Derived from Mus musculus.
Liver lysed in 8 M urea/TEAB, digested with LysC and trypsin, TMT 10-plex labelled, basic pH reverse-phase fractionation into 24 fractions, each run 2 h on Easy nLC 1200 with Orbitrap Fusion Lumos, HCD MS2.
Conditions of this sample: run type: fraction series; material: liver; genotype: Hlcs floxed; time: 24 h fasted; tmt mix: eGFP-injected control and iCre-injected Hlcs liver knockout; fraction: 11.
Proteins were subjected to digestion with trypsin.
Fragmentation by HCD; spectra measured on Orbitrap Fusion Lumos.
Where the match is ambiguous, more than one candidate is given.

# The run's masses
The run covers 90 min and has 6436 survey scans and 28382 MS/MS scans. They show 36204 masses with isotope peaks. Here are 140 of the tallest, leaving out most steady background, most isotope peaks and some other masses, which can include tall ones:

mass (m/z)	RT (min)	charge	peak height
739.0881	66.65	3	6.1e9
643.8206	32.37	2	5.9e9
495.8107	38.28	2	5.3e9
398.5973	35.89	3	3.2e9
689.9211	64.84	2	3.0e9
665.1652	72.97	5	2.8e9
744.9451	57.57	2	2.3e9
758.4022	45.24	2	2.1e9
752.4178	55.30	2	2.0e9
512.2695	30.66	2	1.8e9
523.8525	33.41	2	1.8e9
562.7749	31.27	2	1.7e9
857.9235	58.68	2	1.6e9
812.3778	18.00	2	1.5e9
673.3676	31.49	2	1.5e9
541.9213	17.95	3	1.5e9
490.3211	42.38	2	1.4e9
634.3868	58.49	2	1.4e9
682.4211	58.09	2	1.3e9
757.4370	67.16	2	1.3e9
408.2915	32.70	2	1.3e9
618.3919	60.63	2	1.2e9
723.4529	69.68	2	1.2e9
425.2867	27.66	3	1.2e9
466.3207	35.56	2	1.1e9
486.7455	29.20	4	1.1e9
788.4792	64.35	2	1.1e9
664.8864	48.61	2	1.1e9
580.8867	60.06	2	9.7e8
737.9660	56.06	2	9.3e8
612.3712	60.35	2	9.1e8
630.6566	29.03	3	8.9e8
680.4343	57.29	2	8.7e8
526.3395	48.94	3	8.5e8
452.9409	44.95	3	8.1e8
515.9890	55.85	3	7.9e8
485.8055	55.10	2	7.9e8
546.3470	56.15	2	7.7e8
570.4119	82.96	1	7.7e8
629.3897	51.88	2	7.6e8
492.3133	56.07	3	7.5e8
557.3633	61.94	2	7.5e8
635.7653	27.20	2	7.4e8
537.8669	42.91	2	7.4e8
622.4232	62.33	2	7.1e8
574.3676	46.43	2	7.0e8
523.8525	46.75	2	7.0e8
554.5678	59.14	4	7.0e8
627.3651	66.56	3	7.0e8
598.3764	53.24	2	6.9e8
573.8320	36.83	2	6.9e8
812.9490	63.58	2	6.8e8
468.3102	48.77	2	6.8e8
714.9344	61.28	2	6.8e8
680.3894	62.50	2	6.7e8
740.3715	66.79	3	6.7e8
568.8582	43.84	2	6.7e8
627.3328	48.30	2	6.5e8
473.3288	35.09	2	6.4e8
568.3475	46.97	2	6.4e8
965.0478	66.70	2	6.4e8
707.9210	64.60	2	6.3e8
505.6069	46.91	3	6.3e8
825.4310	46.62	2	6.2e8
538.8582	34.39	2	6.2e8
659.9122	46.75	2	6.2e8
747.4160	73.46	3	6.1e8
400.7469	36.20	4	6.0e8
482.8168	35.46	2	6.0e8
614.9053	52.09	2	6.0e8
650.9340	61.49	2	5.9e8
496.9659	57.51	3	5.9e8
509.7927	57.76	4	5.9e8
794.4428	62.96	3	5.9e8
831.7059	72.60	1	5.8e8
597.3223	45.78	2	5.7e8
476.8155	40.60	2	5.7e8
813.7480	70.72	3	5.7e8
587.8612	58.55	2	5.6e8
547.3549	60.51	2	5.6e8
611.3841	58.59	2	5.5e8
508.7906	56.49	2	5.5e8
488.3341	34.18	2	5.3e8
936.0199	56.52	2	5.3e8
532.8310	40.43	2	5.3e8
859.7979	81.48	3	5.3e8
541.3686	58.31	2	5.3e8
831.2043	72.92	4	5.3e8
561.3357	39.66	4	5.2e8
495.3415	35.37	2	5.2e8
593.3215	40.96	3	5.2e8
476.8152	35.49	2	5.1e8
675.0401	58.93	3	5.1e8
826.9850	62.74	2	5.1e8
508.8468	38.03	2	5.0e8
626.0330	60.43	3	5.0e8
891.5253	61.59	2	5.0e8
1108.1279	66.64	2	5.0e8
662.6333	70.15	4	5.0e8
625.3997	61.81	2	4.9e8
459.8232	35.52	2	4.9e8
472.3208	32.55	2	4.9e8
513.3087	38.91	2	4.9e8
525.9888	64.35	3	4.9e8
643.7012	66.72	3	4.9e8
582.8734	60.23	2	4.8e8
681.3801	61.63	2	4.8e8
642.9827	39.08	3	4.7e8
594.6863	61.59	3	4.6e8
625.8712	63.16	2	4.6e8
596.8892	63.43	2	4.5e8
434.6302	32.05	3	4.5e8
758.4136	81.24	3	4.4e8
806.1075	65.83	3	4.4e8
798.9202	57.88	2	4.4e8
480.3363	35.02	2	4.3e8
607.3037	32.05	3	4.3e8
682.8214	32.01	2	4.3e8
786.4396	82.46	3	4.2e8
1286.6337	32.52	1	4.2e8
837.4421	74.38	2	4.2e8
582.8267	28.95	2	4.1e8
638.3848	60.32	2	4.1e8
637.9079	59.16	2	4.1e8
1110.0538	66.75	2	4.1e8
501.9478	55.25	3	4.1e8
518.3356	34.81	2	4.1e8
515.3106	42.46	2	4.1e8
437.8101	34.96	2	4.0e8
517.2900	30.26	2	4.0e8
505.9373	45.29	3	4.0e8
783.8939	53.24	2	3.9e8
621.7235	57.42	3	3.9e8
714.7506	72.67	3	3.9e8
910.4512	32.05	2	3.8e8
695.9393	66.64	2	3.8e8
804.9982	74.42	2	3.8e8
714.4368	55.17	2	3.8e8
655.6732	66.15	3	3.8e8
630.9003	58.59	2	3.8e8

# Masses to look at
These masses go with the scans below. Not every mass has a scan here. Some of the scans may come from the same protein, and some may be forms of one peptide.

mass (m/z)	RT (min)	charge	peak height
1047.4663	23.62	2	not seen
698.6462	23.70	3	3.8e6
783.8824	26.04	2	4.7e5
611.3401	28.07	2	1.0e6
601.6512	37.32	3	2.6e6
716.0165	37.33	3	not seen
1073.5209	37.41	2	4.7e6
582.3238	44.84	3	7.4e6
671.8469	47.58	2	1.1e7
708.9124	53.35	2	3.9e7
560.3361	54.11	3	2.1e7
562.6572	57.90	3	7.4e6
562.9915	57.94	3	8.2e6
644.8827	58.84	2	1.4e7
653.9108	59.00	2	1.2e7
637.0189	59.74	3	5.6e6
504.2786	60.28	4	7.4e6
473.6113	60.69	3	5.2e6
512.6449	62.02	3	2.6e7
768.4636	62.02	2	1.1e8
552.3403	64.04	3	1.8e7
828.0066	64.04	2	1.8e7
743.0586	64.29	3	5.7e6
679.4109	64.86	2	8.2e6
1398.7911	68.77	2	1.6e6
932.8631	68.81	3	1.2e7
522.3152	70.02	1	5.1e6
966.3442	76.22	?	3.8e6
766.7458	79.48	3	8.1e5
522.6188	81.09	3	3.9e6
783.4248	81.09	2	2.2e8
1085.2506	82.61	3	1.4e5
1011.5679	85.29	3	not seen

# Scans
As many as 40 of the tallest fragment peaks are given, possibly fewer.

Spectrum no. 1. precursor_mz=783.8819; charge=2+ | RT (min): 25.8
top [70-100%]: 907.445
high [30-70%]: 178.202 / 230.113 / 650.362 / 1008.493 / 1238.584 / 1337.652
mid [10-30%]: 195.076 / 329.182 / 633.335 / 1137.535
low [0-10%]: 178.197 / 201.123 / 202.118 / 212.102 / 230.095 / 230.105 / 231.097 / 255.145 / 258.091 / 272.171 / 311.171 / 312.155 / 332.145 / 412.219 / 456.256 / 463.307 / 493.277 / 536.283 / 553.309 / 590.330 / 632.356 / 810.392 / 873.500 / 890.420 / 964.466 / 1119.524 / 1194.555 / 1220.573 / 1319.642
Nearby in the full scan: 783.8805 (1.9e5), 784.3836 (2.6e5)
Plausible peptides: {"TQVTETPC[Carbamidomethyl]PPPSPR": "99%"}
Annotation:
- 907.445: y8
- 230.113: b2
- 1238.584: y11
- 650.362: y6
- 1337.652: y12
- 1008.493: y9
- 1137.535: y10
- 633.335: y6-NH3
- 329.182: b3
- 1119.524: y10-H2O
- 553.309: y5
- 810.392: y7
- 272.171: y2
- 258.091: PC[Carbamidomethyl] internal
- 536.283: y5-NH3
- 312.155: b3-NH3
- 231.097: TE internal
- 412.219: b4-H2O
- 311.171: b3-H2O
- 212.102: b2-H2O
- 1319.642: y12-H2O
- 201.123: VT internal
- 1220.573: y11-H2O
- 230.095: PC[Carbamidomethyl]-CO internal
- 890.420: y8-NH3
- 332.145: TET internal
- 456.256: y4
- 202.118: a2
- 255.145: y2-NH3
- 632.356: y6-H2O

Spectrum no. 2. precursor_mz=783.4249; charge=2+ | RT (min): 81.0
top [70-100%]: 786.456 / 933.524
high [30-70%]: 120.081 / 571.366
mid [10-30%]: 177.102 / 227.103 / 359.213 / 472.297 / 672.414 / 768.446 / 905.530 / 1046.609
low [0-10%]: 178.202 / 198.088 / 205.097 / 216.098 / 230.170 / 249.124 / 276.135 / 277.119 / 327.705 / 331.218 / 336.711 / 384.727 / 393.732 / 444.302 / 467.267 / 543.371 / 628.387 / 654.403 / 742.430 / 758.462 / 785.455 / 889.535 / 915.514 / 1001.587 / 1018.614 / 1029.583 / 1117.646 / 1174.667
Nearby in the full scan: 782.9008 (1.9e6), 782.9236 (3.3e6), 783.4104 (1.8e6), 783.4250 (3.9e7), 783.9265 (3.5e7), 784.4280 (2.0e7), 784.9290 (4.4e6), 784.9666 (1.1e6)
Plausible peptides: {"[TMT6plex]-EIVTNFLAGFEP": "99%"}
Annotation:
- 786.456: b5
- 933.524: b6
- 120.081: imm F
- 571.366: b3
- 472.297: b2
- 672.414: b4
- 905.530: a6
- 227.103: y2-H2O
- 1046.609: b7
- 768.446: b5-H2O
- 359.213: b1
- 177.102: GF-CO internal
- 654.403: b4-H2O
- 1174.667: b9
- 1117.646: b8
- 758.462: a5
- 444.302: a2
- 205.097: GF internal
- 277.119: FE internal
- 230.170: whole tag
- 1018.614: a7
- 543.371: a3
- 915.514: b6-H2O
- 276.135: AGF internal
- 331.218: a1
- 249.124: FE-CO internal
- 1029.583: b7-NH3
- 216.098: TN internal
- 198.088: TN-H2O internal

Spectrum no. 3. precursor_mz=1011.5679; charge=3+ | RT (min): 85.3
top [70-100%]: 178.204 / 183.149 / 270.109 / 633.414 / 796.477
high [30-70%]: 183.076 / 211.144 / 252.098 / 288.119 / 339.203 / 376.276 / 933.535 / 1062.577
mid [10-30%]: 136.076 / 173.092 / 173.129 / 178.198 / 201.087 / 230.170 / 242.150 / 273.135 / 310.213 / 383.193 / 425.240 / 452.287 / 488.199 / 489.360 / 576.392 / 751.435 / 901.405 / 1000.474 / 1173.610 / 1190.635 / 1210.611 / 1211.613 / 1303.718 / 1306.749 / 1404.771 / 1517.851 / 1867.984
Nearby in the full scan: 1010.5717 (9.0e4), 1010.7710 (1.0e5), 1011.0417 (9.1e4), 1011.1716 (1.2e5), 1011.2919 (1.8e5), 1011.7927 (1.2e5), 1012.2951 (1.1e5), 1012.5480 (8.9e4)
Plausible peptides: unidentified

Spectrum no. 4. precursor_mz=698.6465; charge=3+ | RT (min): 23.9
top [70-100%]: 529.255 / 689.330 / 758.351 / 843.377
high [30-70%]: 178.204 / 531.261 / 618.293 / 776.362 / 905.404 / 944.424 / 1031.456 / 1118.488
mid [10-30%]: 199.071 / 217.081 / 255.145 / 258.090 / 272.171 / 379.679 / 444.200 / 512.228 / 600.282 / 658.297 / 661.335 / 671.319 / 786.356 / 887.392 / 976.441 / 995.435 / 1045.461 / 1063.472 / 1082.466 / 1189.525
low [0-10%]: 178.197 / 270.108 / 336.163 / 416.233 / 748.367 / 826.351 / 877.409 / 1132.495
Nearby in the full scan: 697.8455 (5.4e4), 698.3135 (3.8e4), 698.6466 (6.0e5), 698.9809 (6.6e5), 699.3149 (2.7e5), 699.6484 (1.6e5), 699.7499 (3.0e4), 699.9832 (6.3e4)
Plausible peptides: {"[TMT6plex]-ADDSASEASSTGQEPC[Carbamidomethyl]PR": "99%"}
Annotation:
- 529.255: y4
- 689.330: b5
- 843.377: y7
- 758.351: b6-H2O
- 905.404: b7
- 776.362: b6
- 618.293: b4
- 1031.456: y9
- 1118.488: y10
- 531.261: b3
- 944.424: y8
- 976.441: b8
- 658.297: y5
- 786.356: y6
- 255.145: y2-NH3
- 512.228: y4-NH3
- 1189.525: y11
- 199.071: SE-H2O internal
- 272.171: y2
- 1063.472: b9
- 217.081: SE internal
- 600.282: b4-H2O
- 887.392: b7-H2O
- 661.335: a5
- 671.319: b5-H2O
- 258.090: PC[Carbamidomethyl] internal
- 1045.461: b9-H2O
- 877.409: a7
- 416.233: b2
- 748.367: a6
- 1132.495: b10-H2O
- 826.351: y7-NH3

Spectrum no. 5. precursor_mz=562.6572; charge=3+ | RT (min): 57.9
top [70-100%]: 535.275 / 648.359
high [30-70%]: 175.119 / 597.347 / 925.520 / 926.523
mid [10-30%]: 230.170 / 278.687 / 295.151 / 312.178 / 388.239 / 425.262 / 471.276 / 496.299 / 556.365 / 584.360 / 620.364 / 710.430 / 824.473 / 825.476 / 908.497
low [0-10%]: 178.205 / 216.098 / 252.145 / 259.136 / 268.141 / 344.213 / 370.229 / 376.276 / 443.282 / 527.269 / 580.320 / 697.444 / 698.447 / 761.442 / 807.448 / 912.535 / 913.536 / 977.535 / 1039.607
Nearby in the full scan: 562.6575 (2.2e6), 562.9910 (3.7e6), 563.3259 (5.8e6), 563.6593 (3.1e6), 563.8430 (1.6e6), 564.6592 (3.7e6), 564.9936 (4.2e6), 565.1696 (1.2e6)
Plausible peptides: {"[TMT6plex]-GTM[Oxidation]ILTNLTALHR": "99%"}
Annotation:
- 535.275: b3
- 648.359: b4
- 597.347: y5
- 175.119: y1
- 925.520: y8
- 388.239: b2
- 620.364: a4
- 471.276: b3-CH4SO
- 584.360: b4-CH4SO
- 825.476: y7 M+1
- 824.473: y7
- 496.299: y4
- 710.430: y6
- 312.178: y2
- 295.151: y2-NH3
- 425.262: y3
- 230.170: whole tag
- 908.497: y8-NH3
- 370.229: b2-H2O
- 761.442: b5
- 697.444: b5-CH4SO
- 216.098: TN internal
- 912.535: b7-CH4SO
- 807.448: y7-NH3
- 580.320: y5-NH3

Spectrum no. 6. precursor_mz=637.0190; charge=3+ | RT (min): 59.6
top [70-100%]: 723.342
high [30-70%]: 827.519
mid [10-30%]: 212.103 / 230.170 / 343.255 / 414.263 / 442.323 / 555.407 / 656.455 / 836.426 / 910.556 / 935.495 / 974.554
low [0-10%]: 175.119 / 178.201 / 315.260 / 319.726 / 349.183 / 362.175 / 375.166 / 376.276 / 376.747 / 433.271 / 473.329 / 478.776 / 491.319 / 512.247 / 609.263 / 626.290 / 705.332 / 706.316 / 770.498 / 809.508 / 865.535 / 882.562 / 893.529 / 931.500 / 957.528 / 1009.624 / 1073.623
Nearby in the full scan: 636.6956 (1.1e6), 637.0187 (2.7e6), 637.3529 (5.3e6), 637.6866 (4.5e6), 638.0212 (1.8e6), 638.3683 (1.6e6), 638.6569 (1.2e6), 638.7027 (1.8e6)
Plausible peptides: {"[TMT6plex]-LVITNGM[Oxidation]VIPNYSSR": "99%"}
Annotation:
- 723.342: y6
- 827.519: b6
- 555.407: b3
- 442.323: b2
- 974.554: b7
- 836.426: y7
- 656.455: b4
- 230.170: whole tag
- 343.255: b1
- 212.103: PN internal
- 935.495: y8
- 910.556: b7-CH4SO
- 626.290: y5
- 706.316: y6-NH3
- 770.498: b5
- 957.528: b7-NH3
- 375.166: PNY internal
- 175.119: y1
- 315.260: a1
- 512.247: y4
- 609.263: y5-NH3
- 705.332: y6-H2O
- 1009.624: b8-CH4SO
- 1073.623: b8
- 809.508: b6-H2O
- 362.175: y6²⁺
- 349.183: y3

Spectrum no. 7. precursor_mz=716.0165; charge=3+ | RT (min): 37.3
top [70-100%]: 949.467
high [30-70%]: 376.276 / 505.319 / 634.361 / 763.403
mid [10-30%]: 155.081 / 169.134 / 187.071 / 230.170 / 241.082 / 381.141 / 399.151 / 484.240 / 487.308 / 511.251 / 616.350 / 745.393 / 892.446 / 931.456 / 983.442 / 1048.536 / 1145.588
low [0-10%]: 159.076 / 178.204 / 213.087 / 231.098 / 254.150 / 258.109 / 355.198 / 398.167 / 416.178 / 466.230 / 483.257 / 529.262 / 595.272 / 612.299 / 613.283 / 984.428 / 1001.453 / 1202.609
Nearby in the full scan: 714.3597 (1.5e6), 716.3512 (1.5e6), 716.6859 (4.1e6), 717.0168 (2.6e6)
Plausible peptides: {"QETGITEGQGPVGEEEEK[TMT6plex]": "99%"}
Annotation:
- 949.467: y6
- 376.276: y1
- 634.361: y3
- 505.319: y2
- 763.403: y4
- 230.170: whole tag
- 892.446: y5
- 1048.536: y7
- 931.456: y6-H2O
- 745.393: y4-H2O
- 399.151: b4-NH3
- 241.082: b2-NH3
- 155.081: GP internal
- 616.350: y3-H2O
- 983.442: b10-H2O
- 1145.588: y8
- 187.071: EG internal
- 487.308: y2-H2O
- 511.251: b5-H2O
- 231.098: ET internal
- 398.167: b4-H2O
- 254.150: GPV internal
- 1202.609: y9
- 213.087: ET-H2O internal
- 258.109: b2
- 416.178: b4
- 612.299: b6-H2O
- 159.076: TG internal
- 613.283: b6-NH3
- 529.262: b5
- 1001.453: b10
- 984.428: b10-NH3
- 466.230: y6-H2O²⁺

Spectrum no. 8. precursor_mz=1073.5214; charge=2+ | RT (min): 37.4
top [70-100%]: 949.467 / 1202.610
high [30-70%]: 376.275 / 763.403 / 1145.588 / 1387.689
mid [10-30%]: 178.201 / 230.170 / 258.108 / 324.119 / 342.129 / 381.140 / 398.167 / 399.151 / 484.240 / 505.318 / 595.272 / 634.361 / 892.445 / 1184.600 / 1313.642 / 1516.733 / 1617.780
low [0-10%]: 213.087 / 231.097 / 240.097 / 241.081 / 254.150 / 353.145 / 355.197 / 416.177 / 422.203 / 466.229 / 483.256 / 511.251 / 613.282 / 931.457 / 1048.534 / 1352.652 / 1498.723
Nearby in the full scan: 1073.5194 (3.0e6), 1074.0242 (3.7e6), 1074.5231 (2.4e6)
The same neutral mass as scan 7, in a different charge state and at about the same time. Shared peaks include that scan's y2, y3, y4, y5, y6, y7, y8 and y9.
Plausible peptides: {"QETGITEGQGPVGEEEEK[TMT6plex]": "99%"}
Annotation:
- 949.467: y6
- 1202.610: y9
- 1145.588: y8
- 1387.689: y11
- 376.275: y1
- 763.403: y4
- 634.361: y3
- 505.318: y2
- 230.170: whole tag
- 1617.780: y13
- 399.151: b4-NH3
- 398.167: b4-H2O
- 892.445: y5
- 1516.733: y12
- 1313.642: y10-NH3
- 342.129: b3-NH3
- 258.108: b2
- 1184.600: y9-H2O
- 613.282: b6-NH3
- 231.097: ET internal
- 1048.534: y7
- 416.177: b4
- 511.251: b5-H2O
- 240.097: b2-H2O
- 931.457: y6-H2O
- 213.087: ET-H2O internal
- 1498.723: y12-H2O
- 254.150: GPV internal
- 241.081: b2-NH3

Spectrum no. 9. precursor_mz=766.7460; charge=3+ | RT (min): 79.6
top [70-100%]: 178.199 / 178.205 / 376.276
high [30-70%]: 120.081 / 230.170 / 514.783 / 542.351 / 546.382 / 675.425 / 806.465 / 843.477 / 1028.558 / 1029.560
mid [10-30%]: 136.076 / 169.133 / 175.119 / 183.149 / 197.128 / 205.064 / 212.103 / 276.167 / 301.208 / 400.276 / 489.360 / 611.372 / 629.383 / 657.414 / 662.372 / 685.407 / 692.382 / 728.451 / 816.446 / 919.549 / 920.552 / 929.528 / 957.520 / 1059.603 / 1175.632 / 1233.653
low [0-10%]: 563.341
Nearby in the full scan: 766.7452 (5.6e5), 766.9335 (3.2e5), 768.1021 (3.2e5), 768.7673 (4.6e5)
Plausible peptides: {"[TMT6plex]-ALQSVDNAFGM[Oxidation]LMEGLK[TMT6plex]": "99%"}
Annotation:
- 376.276: y1
- 546.382: y3
- 120.081: imm F
- 230.170: whole tag
- 675.425: y4
- 843.477: b6
- 806.465: y5
- 1029.560: b8 M+1
- 1028.558: b8
- 542.351: b3
- 957.520: b7
- 629.383: b4
- 728.451: b5
- 489.360: y2
- 611.372: b4-H2O
- 1059.603: y8-CH4SO
- 301.208: b1
- 929.528: a7
- 1175.632: b9
- 920.552: y6 M+1
- 919.549: y6
- 657.414: y4-H2O
- 205.064: GM[Oxidation] internal

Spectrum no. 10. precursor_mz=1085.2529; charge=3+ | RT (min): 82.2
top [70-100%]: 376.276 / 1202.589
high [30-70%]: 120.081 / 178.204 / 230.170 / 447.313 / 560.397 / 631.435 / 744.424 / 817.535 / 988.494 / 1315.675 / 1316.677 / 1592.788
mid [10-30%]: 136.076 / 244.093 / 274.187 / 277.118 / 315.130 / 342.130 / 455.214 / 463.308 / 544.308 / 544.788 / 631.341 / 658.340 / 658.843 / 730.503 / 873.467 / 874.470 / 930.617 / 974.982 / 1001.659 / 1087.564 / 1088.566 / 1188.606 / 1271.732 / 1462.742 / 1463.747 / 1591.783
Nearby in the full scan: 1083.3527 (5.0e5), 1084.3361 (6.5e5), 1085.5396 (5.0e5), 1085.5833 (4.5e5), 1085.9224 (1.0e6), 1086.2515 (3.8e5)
Plausible peptides: {"[TMT6plex]-AGWSLEDVDLFEINEAYAALSVAIAK[TMT6plex]": "99%"}
Annotation:
- 376.276: y1
- 1202.589: b9
- 988.494: b7
- 230.170: whole tag
- 447.313: y2
- 1316.677: b10 M+1
- 631.435: y4
- 1315.675: b10
- 560.397: y3
- 1592.788: b12 M+1
- 817.535: y6
- 120.081: imm F
- 744.424: b5
- 1591.783: b12
- 1088.566: b8 M+1
- 1463.747: b11 M+1
- 730.503: y5
- 244.093: NE internal
- 277.118: FE internal
- 1087.564: b8
- 930.617: y7
- 874.470: b6 M+1
- 873.467: b6
- 544.308: b3
- 1001.659: y8
- 315.130: NEA internal
- 1462.742: b11
- 631.341: b4
- 136.076: imm Y

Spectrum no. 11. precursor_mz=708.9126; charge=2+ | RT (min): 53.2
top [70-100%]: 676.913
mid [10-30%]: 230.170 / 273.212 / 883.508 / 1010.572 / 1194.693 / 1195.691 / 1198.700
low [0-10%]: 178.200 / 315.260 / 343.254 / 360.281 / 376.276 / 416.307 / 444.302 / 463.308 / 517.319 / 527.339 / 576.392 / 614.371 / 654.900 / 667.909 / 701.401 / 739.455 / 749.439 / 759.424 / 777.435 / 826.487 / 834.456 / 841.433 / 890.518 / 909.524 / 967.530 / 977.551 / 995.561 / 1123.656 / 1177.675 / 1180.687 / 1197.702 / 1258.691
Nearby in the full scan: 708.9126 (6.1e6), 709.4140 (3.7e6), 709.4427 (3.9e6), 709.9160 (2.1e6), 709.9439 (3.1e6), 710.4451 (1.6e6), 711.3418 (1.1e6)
Plausible peptides: {"[TMT6plex]-LTM[Oxidation]SYLSK[TMT6plex]": "99%"}
Annotation:
- 676.913: parent-CH4SO²⁺
- 230.170: whole tag
- 1010.572: y7-CH4SO
- 343.254: b1
- 463.308: y2
- 826.487: y5
- 909.524: y6-CH4SO
- 739.455: y4
- 315.260: a1
- 777.435: b5-CH4SO
- 376.276: y1
- 890.518: b6-CH4SO
- 576.392: y3
- 444.302: b2
- 614.371: b4-CH4SO
- 416.307: a2
- 977.551: b7-CH4SO
- 527.339: b3-CH4SO
- 841.433: b5

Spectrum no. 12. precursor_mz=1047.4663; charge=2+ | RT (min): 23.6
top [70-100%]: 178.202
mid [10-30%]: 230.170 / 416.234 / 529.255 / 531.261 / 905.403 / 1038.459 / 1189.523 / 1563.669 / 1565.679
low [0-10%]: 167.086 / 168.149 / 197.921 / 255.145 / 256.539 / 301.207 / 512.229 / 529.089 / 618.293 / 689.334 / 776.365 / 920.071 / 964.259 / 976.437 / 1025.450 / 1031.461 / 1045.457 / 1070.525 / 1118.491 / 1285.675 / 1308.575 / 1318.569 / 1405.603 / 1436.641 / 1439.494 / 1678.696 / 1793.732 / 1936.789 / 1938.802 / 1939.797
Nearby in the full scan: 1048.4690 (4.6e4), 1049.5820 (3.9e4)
The same neutral mass as scan 4, in a different charge state and at about the same time. Shared peaks include that scan's b5, b6, b7, b8, y4, y9, y10 and y11.
Plausible peptides: {"[TMT6plex]-ADDSASEASSTGQEPC[Carbamidomethyl]PR": "99%"}
Annotation:
- 531.261: b3
- 1563.669: y15
- 529.255: y4
- 1038.459: parent-H2O²⁺
- 416.234: b2
- 1565.679: b14
- 905.403: b7
- 230.170: whole tag
- 1189.523: y11
- 1405.603: y13
- 1678.696: y16
- 618.293: b4
- 255.145: y2-NH3
- 1118.491: y10
- 1436.641: b13
- 976.437: b8
- 512.229: y4-NH3
- 301.207: b1
- 1045.457: b9-H2O
- 776.365: b6
- 1308.575: b12
- 1318.569: y12
- 1793.732: y17
- 1031.461: y9
- 689.334: b5

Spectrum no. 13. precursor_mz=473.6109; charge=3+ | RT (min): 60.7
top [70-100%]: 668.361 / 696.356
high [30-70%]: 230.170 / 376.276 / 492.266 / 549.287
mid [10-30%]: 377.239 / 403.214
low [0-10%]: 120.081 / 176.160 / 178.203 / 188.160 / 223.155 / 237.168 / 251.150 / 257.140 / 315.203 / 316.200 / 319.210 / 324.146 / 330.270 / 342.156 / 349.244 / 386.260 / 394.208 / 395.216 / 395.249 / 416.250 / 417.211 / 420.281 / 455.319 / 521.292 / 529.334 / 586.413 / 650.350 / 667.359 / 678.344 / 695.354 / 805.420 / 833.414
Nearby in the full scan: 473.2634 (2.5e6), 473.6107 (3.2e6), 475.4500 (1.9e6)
Plausible peptides: {"[TMT6plex]-FN[Deamidated]GFHLPK[TMT6plex]": "99%"}
Annotation:
- 696.356: b4
- 668.361: a4
- 549.287: b3
- 492.266: b2
- 376.276: y1
- 230.170: whole tag
- 377.239: b1
- 805.420: a5
- 120.081: imm F
- 833.414: b5
- 237.168: y2²⁺
- 586.413: y3
- 223.155: HL-CO internal
- 521.292: a3
- 349.244: a1
- 417.211: b5²⁺
- 251.150: HL internal
- 342.156: GFH internal
- 455.319: y2-H2O
- 678.344: b4-H2O

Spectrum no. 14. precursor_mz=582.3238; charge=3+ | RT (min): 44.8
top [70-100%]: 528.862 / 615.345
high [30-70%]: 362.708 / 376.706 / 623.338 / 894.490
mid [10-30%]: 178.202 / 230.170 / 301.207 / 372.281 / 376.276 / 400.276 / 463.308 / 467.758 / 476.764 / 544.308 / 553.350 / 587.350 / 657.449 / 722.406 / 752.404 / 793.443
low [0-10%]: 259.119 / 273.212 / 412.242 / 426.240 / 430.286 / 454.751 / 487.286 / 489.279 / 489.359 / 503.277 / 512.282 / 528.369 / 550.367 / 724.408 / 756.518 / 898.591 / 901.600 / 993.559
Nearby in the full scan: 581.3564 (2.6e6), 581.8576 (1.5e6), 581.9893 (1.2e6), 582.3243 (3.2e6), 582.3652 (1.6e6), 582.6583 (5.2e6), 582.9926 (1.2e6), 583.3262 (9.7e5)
Plausible peptides: {"[TMT6plex]-AWGAHVTAVC[Carbamidomethyl]SK[TMT6plex]": "99%"}
Annotation:
- 615.345: b4
- 376.706: b5²⁺
- 623.338: y3
- 894.490: y6
- 467.758: b7-H2O²⁺
- 544.308: b3
- 722.406: y4
- 230.170: whole tag
- 463.308: y2
- 587.350: a4
- 752.404: b5
- 793.443: y5
- 301.207: b1
- 376.276: y1
- 476.764: b7²⁺
- 724.408: a5
- 512.282: b8²⁺
- 503.277: b8-H2O²⁺
- 993.559: y7
- 426.240: b6²⁺
- 273.212: a1
- 487.286: b2

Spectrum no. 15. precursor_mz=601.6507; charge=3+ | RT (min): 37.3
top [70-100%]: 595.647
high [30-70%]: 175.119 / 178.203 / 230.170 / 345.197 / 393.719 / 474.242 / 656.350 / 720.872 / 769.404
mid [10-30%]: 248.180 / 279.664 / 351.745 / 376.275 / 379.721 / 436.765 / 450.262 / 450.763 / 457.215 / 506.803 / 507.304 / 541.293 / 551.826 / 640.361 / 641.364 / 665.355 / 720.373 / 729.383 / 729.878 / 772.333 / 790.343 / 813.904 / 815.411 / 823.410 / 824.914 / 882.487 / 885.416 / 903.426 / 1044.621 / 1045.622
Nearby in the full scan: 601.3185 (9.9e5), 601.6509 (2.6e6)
Plausible peptides: no reliable match

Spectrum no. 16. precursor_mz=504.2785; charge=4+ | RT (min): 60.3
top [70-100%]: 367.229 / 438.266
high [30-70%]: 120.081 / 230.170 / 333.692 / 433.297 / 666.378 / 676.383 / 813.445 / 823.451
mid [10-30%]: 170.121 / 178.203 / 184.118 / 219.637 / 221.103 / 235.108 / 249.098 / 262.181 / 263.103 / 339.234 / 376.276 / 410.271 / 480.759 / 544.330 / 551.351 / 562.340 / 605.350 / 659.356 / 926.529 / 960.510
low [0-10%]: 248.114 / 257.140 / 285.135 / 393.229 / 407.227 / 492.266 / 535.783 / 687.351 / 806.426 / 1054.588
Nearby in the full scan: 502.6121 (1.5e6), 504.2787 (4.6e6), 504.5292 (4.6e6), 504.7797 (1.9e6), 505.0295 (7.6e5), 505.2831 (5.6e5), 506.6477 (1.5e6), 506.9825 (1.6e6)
Plausible peptides: {"[TMT6plex]-HALDFIQHFNEGK[TMT6plex]": "99%"}
Annotation:
- 367.229: b1
- 438.266: b2
- 666.378: b4
- 676.383: y4
- 823.451: y5
- 433.297: y2
- 230.170: whole tag
- 120.081: imm F
- 813.445: b5
- 333.692: b4²⁺
- 562.340: y3
- 960.510: y6
- 376.276: y1
- 339.234: a1
- 184.118: b1²⁺
- 235.108: DF-CO internal
- 480.759: y6²⁺
- 926.529: b6
- 659.356: y4-NH3
- 263.103: DF internal
- 410.271: a2
- 551.351: b3
- 544.330: y3-H2O
- 219.637: b2²⁺
- 1054.588: b7
- 806.426: y5-NH3
- 535.783: y7-H2O²⁺
- 285.135: HF internal
- 257.140: HF-CO internal
- 407.227: b5²⁺

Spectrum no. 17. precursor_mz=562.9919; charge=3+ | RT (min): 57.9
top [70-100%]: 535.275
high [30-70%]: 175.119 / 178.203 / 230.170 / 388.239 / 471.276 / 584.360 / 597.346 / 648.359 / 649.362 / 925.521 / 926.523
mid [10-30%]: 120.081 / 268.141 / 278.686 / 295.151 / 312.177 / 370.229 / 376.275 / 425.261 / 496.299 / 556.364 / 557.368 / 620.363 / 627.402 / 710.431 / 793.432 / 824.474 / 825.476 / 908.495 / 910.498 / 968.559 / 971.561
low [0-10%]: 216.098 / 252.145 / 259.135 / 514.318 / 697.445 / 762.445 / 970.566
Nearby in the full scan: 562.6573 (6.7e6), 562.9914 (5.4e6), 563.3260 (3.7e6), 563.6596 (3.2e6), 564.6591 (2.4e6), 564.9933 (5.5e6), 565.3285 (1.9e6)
Plausible peptides: {"[TMT6plex]-GTM[Oxidation]ILTNLTALHR selected as M+1": "99%"}
Annotation:
- 535.275: b3
- 649.362: b4 M+1
- 648.359: b4
- 175.119: y1
- 597.346: y5
- 230.170: whole tag
- 926.523: y8 M+1
- 584.360: b4-CH4SO
- 471.276: b3-CH4SO
- 388.239: b2
- 925.521: y8
- 825.476: y7 M+1
- 824.474: y7
- 496.299: y4
- 710.431: y6
- 620.363: a4
- 295.151: y2-NH3
- 312.177: y2
- 370.229: b2-H2O
- 908.495: y8-NH3
- 425.261: y3
- 697.445: b5-CH4SO
- 216.098: TN internal

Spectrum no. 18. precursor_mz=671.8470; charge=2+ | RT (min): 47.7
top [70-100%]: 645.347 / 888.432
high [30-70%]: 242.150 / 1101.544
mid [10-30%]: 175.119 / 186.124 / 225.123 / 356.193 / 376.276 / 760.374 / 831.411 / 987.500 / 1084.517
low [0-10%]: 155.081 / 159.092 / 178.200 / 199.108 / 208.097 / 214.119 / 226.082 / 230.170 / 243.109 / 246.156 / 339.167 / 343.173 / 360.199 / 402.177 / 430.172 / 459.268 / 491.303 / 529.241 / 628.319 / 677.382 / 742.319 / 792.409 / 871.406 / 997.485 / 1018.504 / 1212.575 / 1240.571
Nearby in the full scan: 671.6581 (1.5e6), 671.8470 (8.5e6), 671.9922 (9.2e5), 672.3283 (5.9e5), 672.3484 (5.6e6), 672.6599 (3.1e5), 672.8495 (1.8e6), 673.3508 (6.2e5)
Plausible peptides: {"LQNVGADWVNAR": "99%"}
Annotation:
- 888.432: y8
- 645.347: y5
- 1101.544: y10
- 242.150: b2
- 987.500: y9
- 760.374: y6
- 356.193: b3
- 225.123: b2-NH3
- 1084.517: y10-NH3
- 186.124: NV-CO internal
- 831.411: y7
- 175.119: y1
- 159.092: imm W
- 1212.575: y11-NH3
- 243.109: QN internal
- 360.199: y3
- 459.268: y4
- 343.173: y3-NH3
- 246.156: y2
- 339.167: b3-NH3
- 214.119: NV internal
- 430.172: GADW internal
- 628.319: y5-NH3
- 871.406: y8-NH3

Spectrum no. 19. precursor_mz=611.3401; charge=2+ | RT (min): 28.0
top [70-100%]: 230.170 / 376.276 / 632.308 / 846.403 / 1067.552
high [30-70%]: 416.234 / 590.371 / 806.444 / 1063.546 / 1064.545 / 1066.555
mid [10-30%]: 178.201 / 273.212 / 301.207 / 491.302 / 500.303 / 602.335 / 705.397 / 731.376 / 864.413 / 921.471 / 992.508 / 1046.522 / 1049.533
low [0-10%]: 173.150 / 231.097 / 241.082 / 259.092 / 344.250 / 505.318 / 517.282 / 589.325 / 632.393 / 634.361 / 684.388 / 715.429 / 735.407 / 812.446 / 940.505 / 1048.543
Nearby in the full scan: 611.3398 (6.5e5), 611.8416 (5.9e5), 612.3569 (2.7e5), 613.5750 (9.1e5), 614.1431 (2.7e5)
Plausible peptides: {"[TMT6plex]-ADTDVDK[TMT6plex]": "99%"}
Annotation:
- 376.276: y1
- 230.170: whole tag
- 632.308: b4
- 846.403: b6
- 416.234: b2
- 590.371: y3
- 806.444: y5
- 921.471: y6
- 491.302: y2
- 731.376: b5
- 301.207: b1
- 705.397: y4
- 602.335: parent-H2O²⁺
- 273.212: a1
- 517.282: b3

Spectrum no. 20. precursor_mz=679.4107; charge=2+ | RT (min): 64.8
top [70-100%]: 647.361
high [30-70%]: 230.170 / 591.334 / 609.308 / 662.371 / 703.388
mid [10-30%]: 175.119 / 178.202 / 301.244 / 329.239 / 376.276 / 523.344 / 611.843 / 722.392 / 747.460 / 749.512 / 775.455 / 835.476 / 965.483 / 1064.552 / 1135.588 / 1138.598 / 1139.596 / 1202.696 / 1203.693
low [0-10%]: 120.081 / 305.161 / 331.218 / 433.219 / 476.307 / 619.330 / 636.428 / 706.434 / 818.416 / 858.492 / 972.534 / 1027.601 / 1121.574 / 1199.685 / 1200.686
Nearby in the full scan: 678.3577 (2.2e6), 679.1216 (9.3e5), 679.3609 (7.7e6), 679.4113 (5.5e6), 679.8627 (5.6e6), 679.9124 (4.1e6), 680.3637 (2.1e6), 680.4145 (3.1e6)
Plausible peptides: {"[TMT6plex]-TYDLLFK[TMT6plex]": "99%"}
Annotation:
- 230.170: whole tag
- 609.308: b3
- 722.392: b4
- 835.476: b5
- 523.344: y2
- 376.276: y1
- 749.512: y4
- 636.428: y3
- 331.218: b1
- 120.081: imm F
- 1027.601: y6

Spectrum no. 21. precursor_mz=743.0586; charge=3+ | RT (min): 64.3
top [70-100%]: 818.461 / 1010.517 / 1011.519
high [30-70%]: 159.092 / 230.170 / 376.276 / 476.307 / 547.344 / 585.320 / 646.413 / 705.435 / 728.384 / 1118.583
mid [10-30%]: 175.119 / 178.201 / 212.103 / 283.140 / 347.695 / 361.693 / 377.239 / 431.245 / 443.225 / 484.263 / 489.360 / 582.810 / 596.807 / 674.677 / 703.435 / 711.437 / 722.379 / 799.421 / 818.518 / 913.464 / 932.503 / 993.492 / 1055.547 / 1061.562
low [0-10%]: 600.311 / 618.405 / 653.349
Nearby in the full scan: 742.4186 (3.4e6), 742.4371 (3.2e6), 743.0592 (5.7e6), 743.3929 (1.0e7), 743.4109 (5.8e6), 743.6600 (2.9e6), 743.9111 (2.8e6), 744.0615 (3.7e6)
Plausible peptides: {"[TMT6plex]-FVAVGDWGGVPNAPFHTAR": "99%"}
Annotation:
- 818.461: b6
- 1011.519: y9 M+1
- 1010.517: y9
- 547.344: b3
- 728.384: y6
- 159.092: imm W
- 646.413: b4
- 1118.583: b9
- 230.170: whole tag
- 476.307: b2
- 212.103: PN internal
- 377.239: b1
- 913.464: y8
- 799.421: y7
- 1061.562: b8
- 283.140: PNA internal
- 703.435: b5
- 484.263: y4
- 993.492: y9-NH3
- 175.119: y1

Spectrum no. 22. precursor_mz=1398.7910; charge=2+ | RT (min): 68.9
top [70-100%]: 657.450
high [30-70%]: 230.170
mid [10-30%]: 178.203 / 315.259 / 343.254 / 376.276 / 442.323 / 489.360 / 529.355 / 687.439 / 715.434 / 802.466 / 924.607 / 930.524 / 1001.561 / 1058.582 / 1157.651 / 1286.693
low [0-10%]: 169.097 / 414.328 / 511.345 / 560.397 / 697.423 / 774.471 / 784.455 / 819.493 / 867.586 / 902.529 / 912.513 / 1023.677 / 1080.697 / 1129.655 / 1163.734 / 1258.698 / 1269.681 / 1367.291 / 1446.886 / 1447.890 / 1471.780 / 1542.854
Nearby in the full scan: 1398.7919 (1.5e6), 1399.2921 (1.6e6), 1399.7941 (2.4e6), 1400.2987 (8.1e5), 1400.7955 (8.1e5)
Plausible peptides: {"[TMT6plex]-IVSWSQAGVEPSVM[Oxidation]GVGPIPAIK[TMT6plex]": "99%"}
Annotation:
- 657.450: y4
- 230.170: whole tag
- 376.276: y1
- 1286.693: b10
- 924.607: y7
- 343.254: b1
- 1058.582: b8
- 529.355: b3
- 442.323: b2
- 1157.651: b9
- 930.524: b6
- 1001.561: b7
- 489.360: y2
- 802.466: b5
- 715.434: b4
- 315.259: a1
- 687.439: a4
- 867.586: y6
- 1129.655: a9
- 912.513: b6-H2O
- 1447.890: y13-CH4SO M+1
- 697.423: b4-H2O
- 902.529: a6
- 1080.697: y9
- 1446.886: y13-CH4SO
- 511.345: b3-H2O
- 1163.734: y10-CH4SO
- 560.397: y3
- 414.328: a2
- 1023.677: y8
- 784.455: b5-H2O
- 1258.698: a10
- 169.097: PA internal
- 774.471: a5

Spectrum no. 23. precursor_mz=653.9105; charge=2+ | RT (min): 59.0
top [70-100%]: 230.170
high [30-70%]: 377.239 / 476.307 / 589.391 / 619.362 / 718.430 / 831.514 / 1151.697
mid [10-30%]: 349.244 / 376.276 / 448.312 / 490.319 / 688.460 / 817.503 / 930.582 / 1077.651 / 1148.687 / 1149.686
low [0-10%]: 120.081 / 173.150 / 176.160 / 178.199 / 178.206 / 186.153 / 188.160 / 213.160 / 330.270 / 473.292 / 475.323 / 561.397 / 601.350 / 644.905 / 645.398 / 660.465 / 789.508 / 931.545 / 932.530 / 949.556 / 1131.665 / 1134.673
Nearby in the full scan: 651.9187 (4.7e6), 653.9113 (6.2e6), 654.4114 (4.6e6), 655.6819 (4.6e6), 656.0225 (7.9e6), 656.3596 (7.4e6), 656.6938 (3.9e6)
Plausible peptides: {"[TMT6plex]-FVLVENK[TMT6plex]": "99%"}
Annotation:
- 230.170: whole tag
- 589.391: b3
- 377.239: b1
- 476.307: b2
- 831.514: y5
- 619.362: y3
- 718.430: y4
- 688.460: b4
- 930.582: y6
- 490.319: y2
- 349.244: a1
- 376.276: y1
- 817.503: b5
- 448.312: a2
- 931.545: b6
- 561.397: a3
- 601.350: y3-H2O
- 645.398: parent-NH3²⁺
- 660.465: a4
- 473.292: y2-NH3
- 120.081: imm F
- 789.508: a5
- 213.160: VL internal
- 644.905: parent-H2O²⁺

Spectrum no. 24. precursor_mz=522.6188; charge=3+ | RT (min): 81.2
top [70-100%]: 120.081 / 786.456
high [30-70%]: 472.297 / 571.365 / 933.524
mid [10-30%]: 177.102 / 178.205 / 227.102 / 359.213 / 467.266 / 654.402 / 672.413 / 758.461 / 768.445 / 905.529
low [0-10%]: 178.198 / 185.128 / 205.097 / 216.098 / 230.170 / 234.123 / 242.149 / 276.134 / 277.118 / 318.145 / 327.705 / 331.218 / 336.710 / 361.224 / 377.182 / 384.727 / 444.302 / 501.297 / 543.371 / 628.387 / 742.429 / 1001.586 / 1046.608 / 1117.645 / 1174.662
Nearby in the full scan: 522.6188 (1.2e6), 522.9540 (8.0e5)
The same neutral mass as scan 2, at another charge and at about the same time. Shared peaks include scan 2's b2, b3, b4, b5, b6, b7, b8 and b9.
Plausible peptides: {"[TMT6plex]-EIVTNFLAGFEP": "99%"}
Annotation:
- 120.081: imm F
- 786.456: b5
- 571.365: b3
- 933.524: b6
- 472.297: b2
- 672.413: b4
- 359.213: b1
- 654.402: b4-H2O
- 768.445: b5-H2O
- 227.102: y2-H2O
- 905.529: a6
- 177.102: GF-CO internal
- 758.461: a5
- 444.302: a2
- 277.118: FE internal
- 1046.608: b7
- 205.097: GF internal
- 216.098: TN internal
- 1174.662: b9
- 543.371: a3
- 230.170: whole tag
- 276.134: AGF internal
- 1117.645: b8
- 185.128: LA internal
- 242.149: LAG internal
- 331.218: a1

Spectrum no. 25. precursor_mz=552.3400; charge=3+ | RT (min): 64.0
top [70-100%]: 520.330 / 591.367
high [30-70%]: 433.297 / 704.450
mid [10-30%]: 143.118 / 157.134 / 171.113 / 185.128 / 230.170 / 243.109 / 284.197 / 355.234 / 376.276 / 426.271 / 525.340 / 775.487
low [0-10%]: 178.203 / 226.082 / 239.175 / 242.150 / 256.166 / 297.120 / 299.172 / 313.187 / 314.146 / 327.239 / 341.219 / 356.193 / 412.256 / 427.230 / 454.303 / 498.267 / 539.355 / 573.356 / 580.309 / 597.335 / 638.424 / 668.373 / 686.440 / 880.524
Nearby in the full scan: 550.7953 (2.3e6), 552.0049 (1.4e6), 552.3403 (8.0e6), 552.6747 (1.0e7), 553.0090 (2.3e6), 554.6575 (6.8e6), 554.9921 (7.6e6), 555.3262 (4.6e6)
Plausible peptides: {"VAIAVAINQAIASGK[TMT6plex]": "99%"}
Annotation:
- 591.367: y4
- 520.330: y3
- 433.297: y2
- 704.450: y5
- 355.234: b4
- 525.340: b6
- 171.113: b2
- 284.197: b3
- 243.109: NQ internal
- 775.487: y6
- 376.276: y1
- 230.170: whole tag
- 143.118: a2
- 185.128: AI internal
- 157.134: AI-CO internal
- 314.146: NQA internal
- 454.303: b5
- 242.150: AVA internal
- 573.356: y4-H2O
- 256.166: AIA internal
- 427.230: AINQ internal
- 327.239: a4
- 638.424: b7
- 313.187: QAI internal
- 686.440: y5-H2O
- 299.172: AIN internal
- 880.524: b9
- 356.193: INQ internal

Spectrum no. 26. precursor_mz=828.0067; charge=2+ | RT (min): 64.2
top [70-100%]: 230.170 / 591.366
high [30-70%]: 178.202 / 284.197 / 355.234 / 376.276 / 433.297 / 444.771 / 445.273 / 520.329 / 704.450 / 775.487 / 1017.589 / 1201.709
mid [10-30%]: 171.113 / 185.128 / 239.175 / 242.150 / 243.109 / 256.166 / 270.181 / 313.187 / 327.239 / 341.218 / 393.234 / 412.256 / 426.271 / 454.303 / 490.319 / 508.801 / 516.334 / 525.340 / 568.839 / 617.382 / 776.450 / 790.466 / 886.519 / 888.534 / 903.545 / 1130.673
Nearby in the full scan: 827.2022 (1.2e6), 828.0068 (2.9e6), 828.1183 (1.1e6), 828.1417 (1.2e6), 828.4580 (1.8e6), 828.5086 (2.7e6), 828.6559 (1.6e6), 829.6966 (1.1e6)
Same neutral mass as scan 25, in a different charge state and at about the same time. Shared peaks include that scan's b5, b6, y1, y2, y3, y4, y5 and y6.
Plausible peptides: {"VAIAVAINQAIASGK[TMT6plex]": "99%"}
Annotation:
- 230.170: whole tag
- 591.366: y4
- 520.329: y3
- 1017.589: y8
- 704.450: y5
- 376.276: y1
- 433.297: y2
- 775.487: y6
- 355.234: b4
- 284.197: b3
- 1201.709: y10
- 171.113: b2
- 242.150: AVA internal
- 903.545: y7
- 1130.673: y9
- 886.519: y7-NH3
- 327.239: a4
- 525.340: b6
- 256.166: AIA internal
- 313.187: QAI internal
- 185.128: AI internal
- 454.303: b5
- 243.109: NQ internal

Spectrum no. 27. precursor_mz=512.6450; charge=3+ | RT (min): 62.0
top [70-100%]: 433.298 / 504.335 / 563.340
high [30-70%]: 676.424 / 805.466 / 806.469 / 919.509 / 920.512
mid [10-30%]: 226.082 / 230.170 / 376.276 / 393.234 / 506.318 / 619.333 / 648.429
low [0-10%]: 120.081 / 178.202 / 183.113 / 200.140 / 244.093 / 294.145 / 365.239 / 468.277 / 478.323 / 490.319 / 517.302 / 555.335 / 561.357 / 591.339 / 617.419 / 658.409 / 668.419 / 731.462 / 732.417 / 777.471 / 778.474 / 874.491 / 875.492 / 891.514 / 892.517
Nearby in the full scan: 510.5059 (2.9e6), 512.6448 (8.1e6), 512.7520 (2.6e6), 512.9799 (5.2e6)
Plausible peptides: {"[TMT6plex]-YLGIENLAGK[TMT6plex]": "99%"}
Annotation:
- 433.298: y2
- 504.335: y3
- 563.340: b3
- 676.424: b4
- 805.466: b5
- 919.509: b6
- 230.170: whole tag
- 393.234: b1
- 506.318: b2
- 648.429: a4
- 376.276: y1
- 226.082: EN-H2O internal
- 658.409: b4-H2O
- 777.471: a5
- 617.419: y4
- 365.239: a1
- 891.514: a6
- 244.093: EN internal
- 478.323: a2
- 731.462: y5

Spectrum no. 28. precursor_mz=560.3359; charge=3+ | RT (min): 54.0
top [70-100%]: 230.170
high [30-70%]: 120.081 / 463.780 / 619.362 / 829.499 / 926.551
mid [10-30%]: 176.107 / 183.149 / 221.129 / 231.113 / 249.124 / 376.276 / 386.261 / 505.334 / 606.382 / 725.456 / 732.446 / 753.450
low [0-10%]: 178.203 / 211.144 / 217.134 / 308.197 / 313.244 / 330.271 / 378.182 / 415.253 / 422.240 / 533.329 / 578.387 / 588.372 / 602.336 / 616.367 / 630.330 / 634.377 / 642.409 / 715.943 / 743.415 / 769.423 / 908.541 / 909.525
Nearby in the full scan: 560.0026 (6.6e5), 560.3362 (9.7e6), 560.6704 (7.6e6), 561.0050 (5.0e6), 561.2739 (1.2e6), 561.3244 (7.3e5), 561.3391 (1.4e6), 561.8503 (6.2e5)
Plausible peptides: {"FTFK[TMT6plex]PPINEK[TMT6plex]": "99%"}
Annotation:
- 230.170: whole tag
- 619.362: y3
- 926.551: y6
- 120.081: imm F
- 829.499: y5
- 463.780: y6²⁺
- 606.382: TFK[TMT6plex] internal
- 505.334: FK[TMT6plex] internal
- 753.450: b4
- 376.276: y1
- 221.129: a2
- 732.446: y4
- 725.456: a4
- 183.149: PI-CO internal
- 249.124: b2
- 231.113: b2-H2O
- 415.253: y5²⁺
- 642.409: y7²⁺
- 715.943: y8²⁺
- 602.336: y3-NH3
- 909.525: y6-NH3
- 211.144: PI internal
- 422.240: PPIN internal
- 308.197: PPI internal
- 588.372: TFK[TMT6plex]-H2O internal
- 908.541: y6-H2O
- 378.182: b3-H2O

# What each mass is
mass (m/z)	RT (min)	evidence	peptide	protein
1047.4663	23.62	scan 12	[TMT6plex]-ADDSASEASSTGQEPC[Carbamidomethyl]PR	Klhdc4
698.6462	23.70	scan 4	[TMT6plex]-ADDSASEASSTGQEPC[Carbamidomethyl]PR	Klhdc4
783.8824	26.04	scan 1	TQVTETPC[Carbamidomethyl]PPPSPR	Klhdc4
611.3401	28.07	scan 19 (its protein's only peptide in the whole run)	[TMT6plex]-ADTDVDK[TMT6plex]	Polr2m (rests on one peptide)
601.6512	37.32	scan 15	no label	-
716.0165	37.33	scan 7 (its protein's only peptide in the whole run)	QETGITEGQGPVGEEEEK[TMT6plex]	Denr (rests on one peptide)
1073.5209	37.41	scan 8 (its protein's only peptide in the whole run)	QETGITEGQGPVGEEEEK[TMT6plex]	Denr (rests on one peptide)
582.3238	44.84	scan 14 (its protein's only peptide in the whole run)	[TMT6plex]-AWGAHVTAVC[Carbamidomethyl]SK[TMT6plex]	Rtn4ip1 (rests on one peptide)
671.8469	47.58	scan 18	LQNVGADWVNAR	Stbd1
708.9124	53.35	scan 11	[TMT6plex]-LTM[Oxidation]SYLSK[TMT6plex]	Uroc1
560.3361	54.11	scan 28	FTFK[TMT6plex]PPINEK[TMT6plex]	Cyp2j5
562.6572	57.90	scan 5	[TMT6plex]-GTM[Oxidation]ILTNLTALHR	Cyp2j5
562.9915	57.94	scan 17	[TMT6plex]-GTM[Oxidation]ILTNLTALHR selected as M+1	Cyp2j5
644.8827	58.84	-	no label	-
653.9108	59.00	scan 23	[TMT6plex]-FVLVENK[TMT6plex]	Stbd1
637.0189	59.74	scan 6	[TMT6plex]-LVITNGM[Oxidation]VIPNYSSR	Uroc1
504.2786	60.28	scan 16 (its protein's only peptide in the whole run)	[TMT6plex]-HALDFIQHFNEGK[TMT6plex]	Aspa (rests on one peptide)
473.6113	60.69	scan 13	[TMT6plex]-FN[Deamidated]GFHLPK[TMT6plex]	Cyp2j5
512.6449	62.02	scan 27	[TMT6plex]-YLGIENLAGK[TMT6plex]	Uroc1
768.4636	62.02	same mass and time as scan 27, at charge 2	[TMT6plex]-YLGIENLAGK[TMT6plex]	Uroc1
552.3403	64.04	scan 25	VAIAVAINQAIASGK[TMT6plex]	Uroc1
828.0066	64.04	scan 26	VAIAVAINQAIASGK[TMT6plex]	Uroc1
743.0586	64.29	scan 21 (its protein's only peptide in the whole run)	[TMT6plex]-FVAVGDWGGVPNAPFHTAR	Acp5 (rests on one peptide)
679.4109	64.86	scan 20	[TMT6plex]-TYDLLFK[TMT6plex]	Rab10
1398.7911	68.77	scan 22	[TMT6plex]-IVSWSQAGVEPSVM[Oxidation]GVGPIPAIK[TMT6plex]	Acat2
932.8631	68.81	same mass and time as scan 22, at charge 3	[TMT6plex]-IVSWSQAGVEPSVM[Oxidation]GVGPIPAIK[TMT6plex]	Acat2
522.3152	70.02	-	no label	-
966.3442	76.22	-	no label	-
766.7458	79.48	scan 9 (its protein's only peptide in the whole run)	[TMT6plex]-ALQSVDNAFGM[Oxidation]LMEGLK[TMT6plex]	Enpp3 (rests on one peptide)
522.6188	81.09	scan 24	[TMT6plex]-EIVTNFLAGFEP	Atp5f1a
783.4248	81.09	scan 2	[TMT6plex]-EIVTNFLAGFEP	Atp5f1a
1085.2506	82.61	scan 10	[TMT6plex]-AGWSLEDVDLFEINEAYAALSVAIAK[TMT6plex]	a variant or close relative of Acat2
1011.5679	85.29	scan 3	no label	-

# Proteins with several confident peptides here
- Scans 1, 4 and 12: 2 peptides of Kelch domain-containing protein 4 (Klhdc4, Q921I2). These scans cover residues 51-64 and 415-432 of its 584 residues.
- Scans 5, 13, 17 and 28: 3 peptides of Cytochrome P450 2J5 (Cyp2j5, O54749). These scans cover residues 389-409 and 468-477 of its 501 residues.
- Scans 6, 11, 25, 26 and 27: 4 peptides of Urocanate hydratase (Uroc1, Q8VC12). These scans cover residues 140-147, 174-188, 233-242 and 520-534 of its 676 residues.
- Scans 10 and 22: 2 peptides of Acetyl-CoA acetyltransferase, cytosolic (Acat2, Q8CAY6) or of its close relatives.
- Scans 18 and 23: 2 peptides of Starch-binding domain-containing protein 1 (Stbd1, Q8C7E7). These scans cover residues 102-113 and 303-309 of its 338 residues.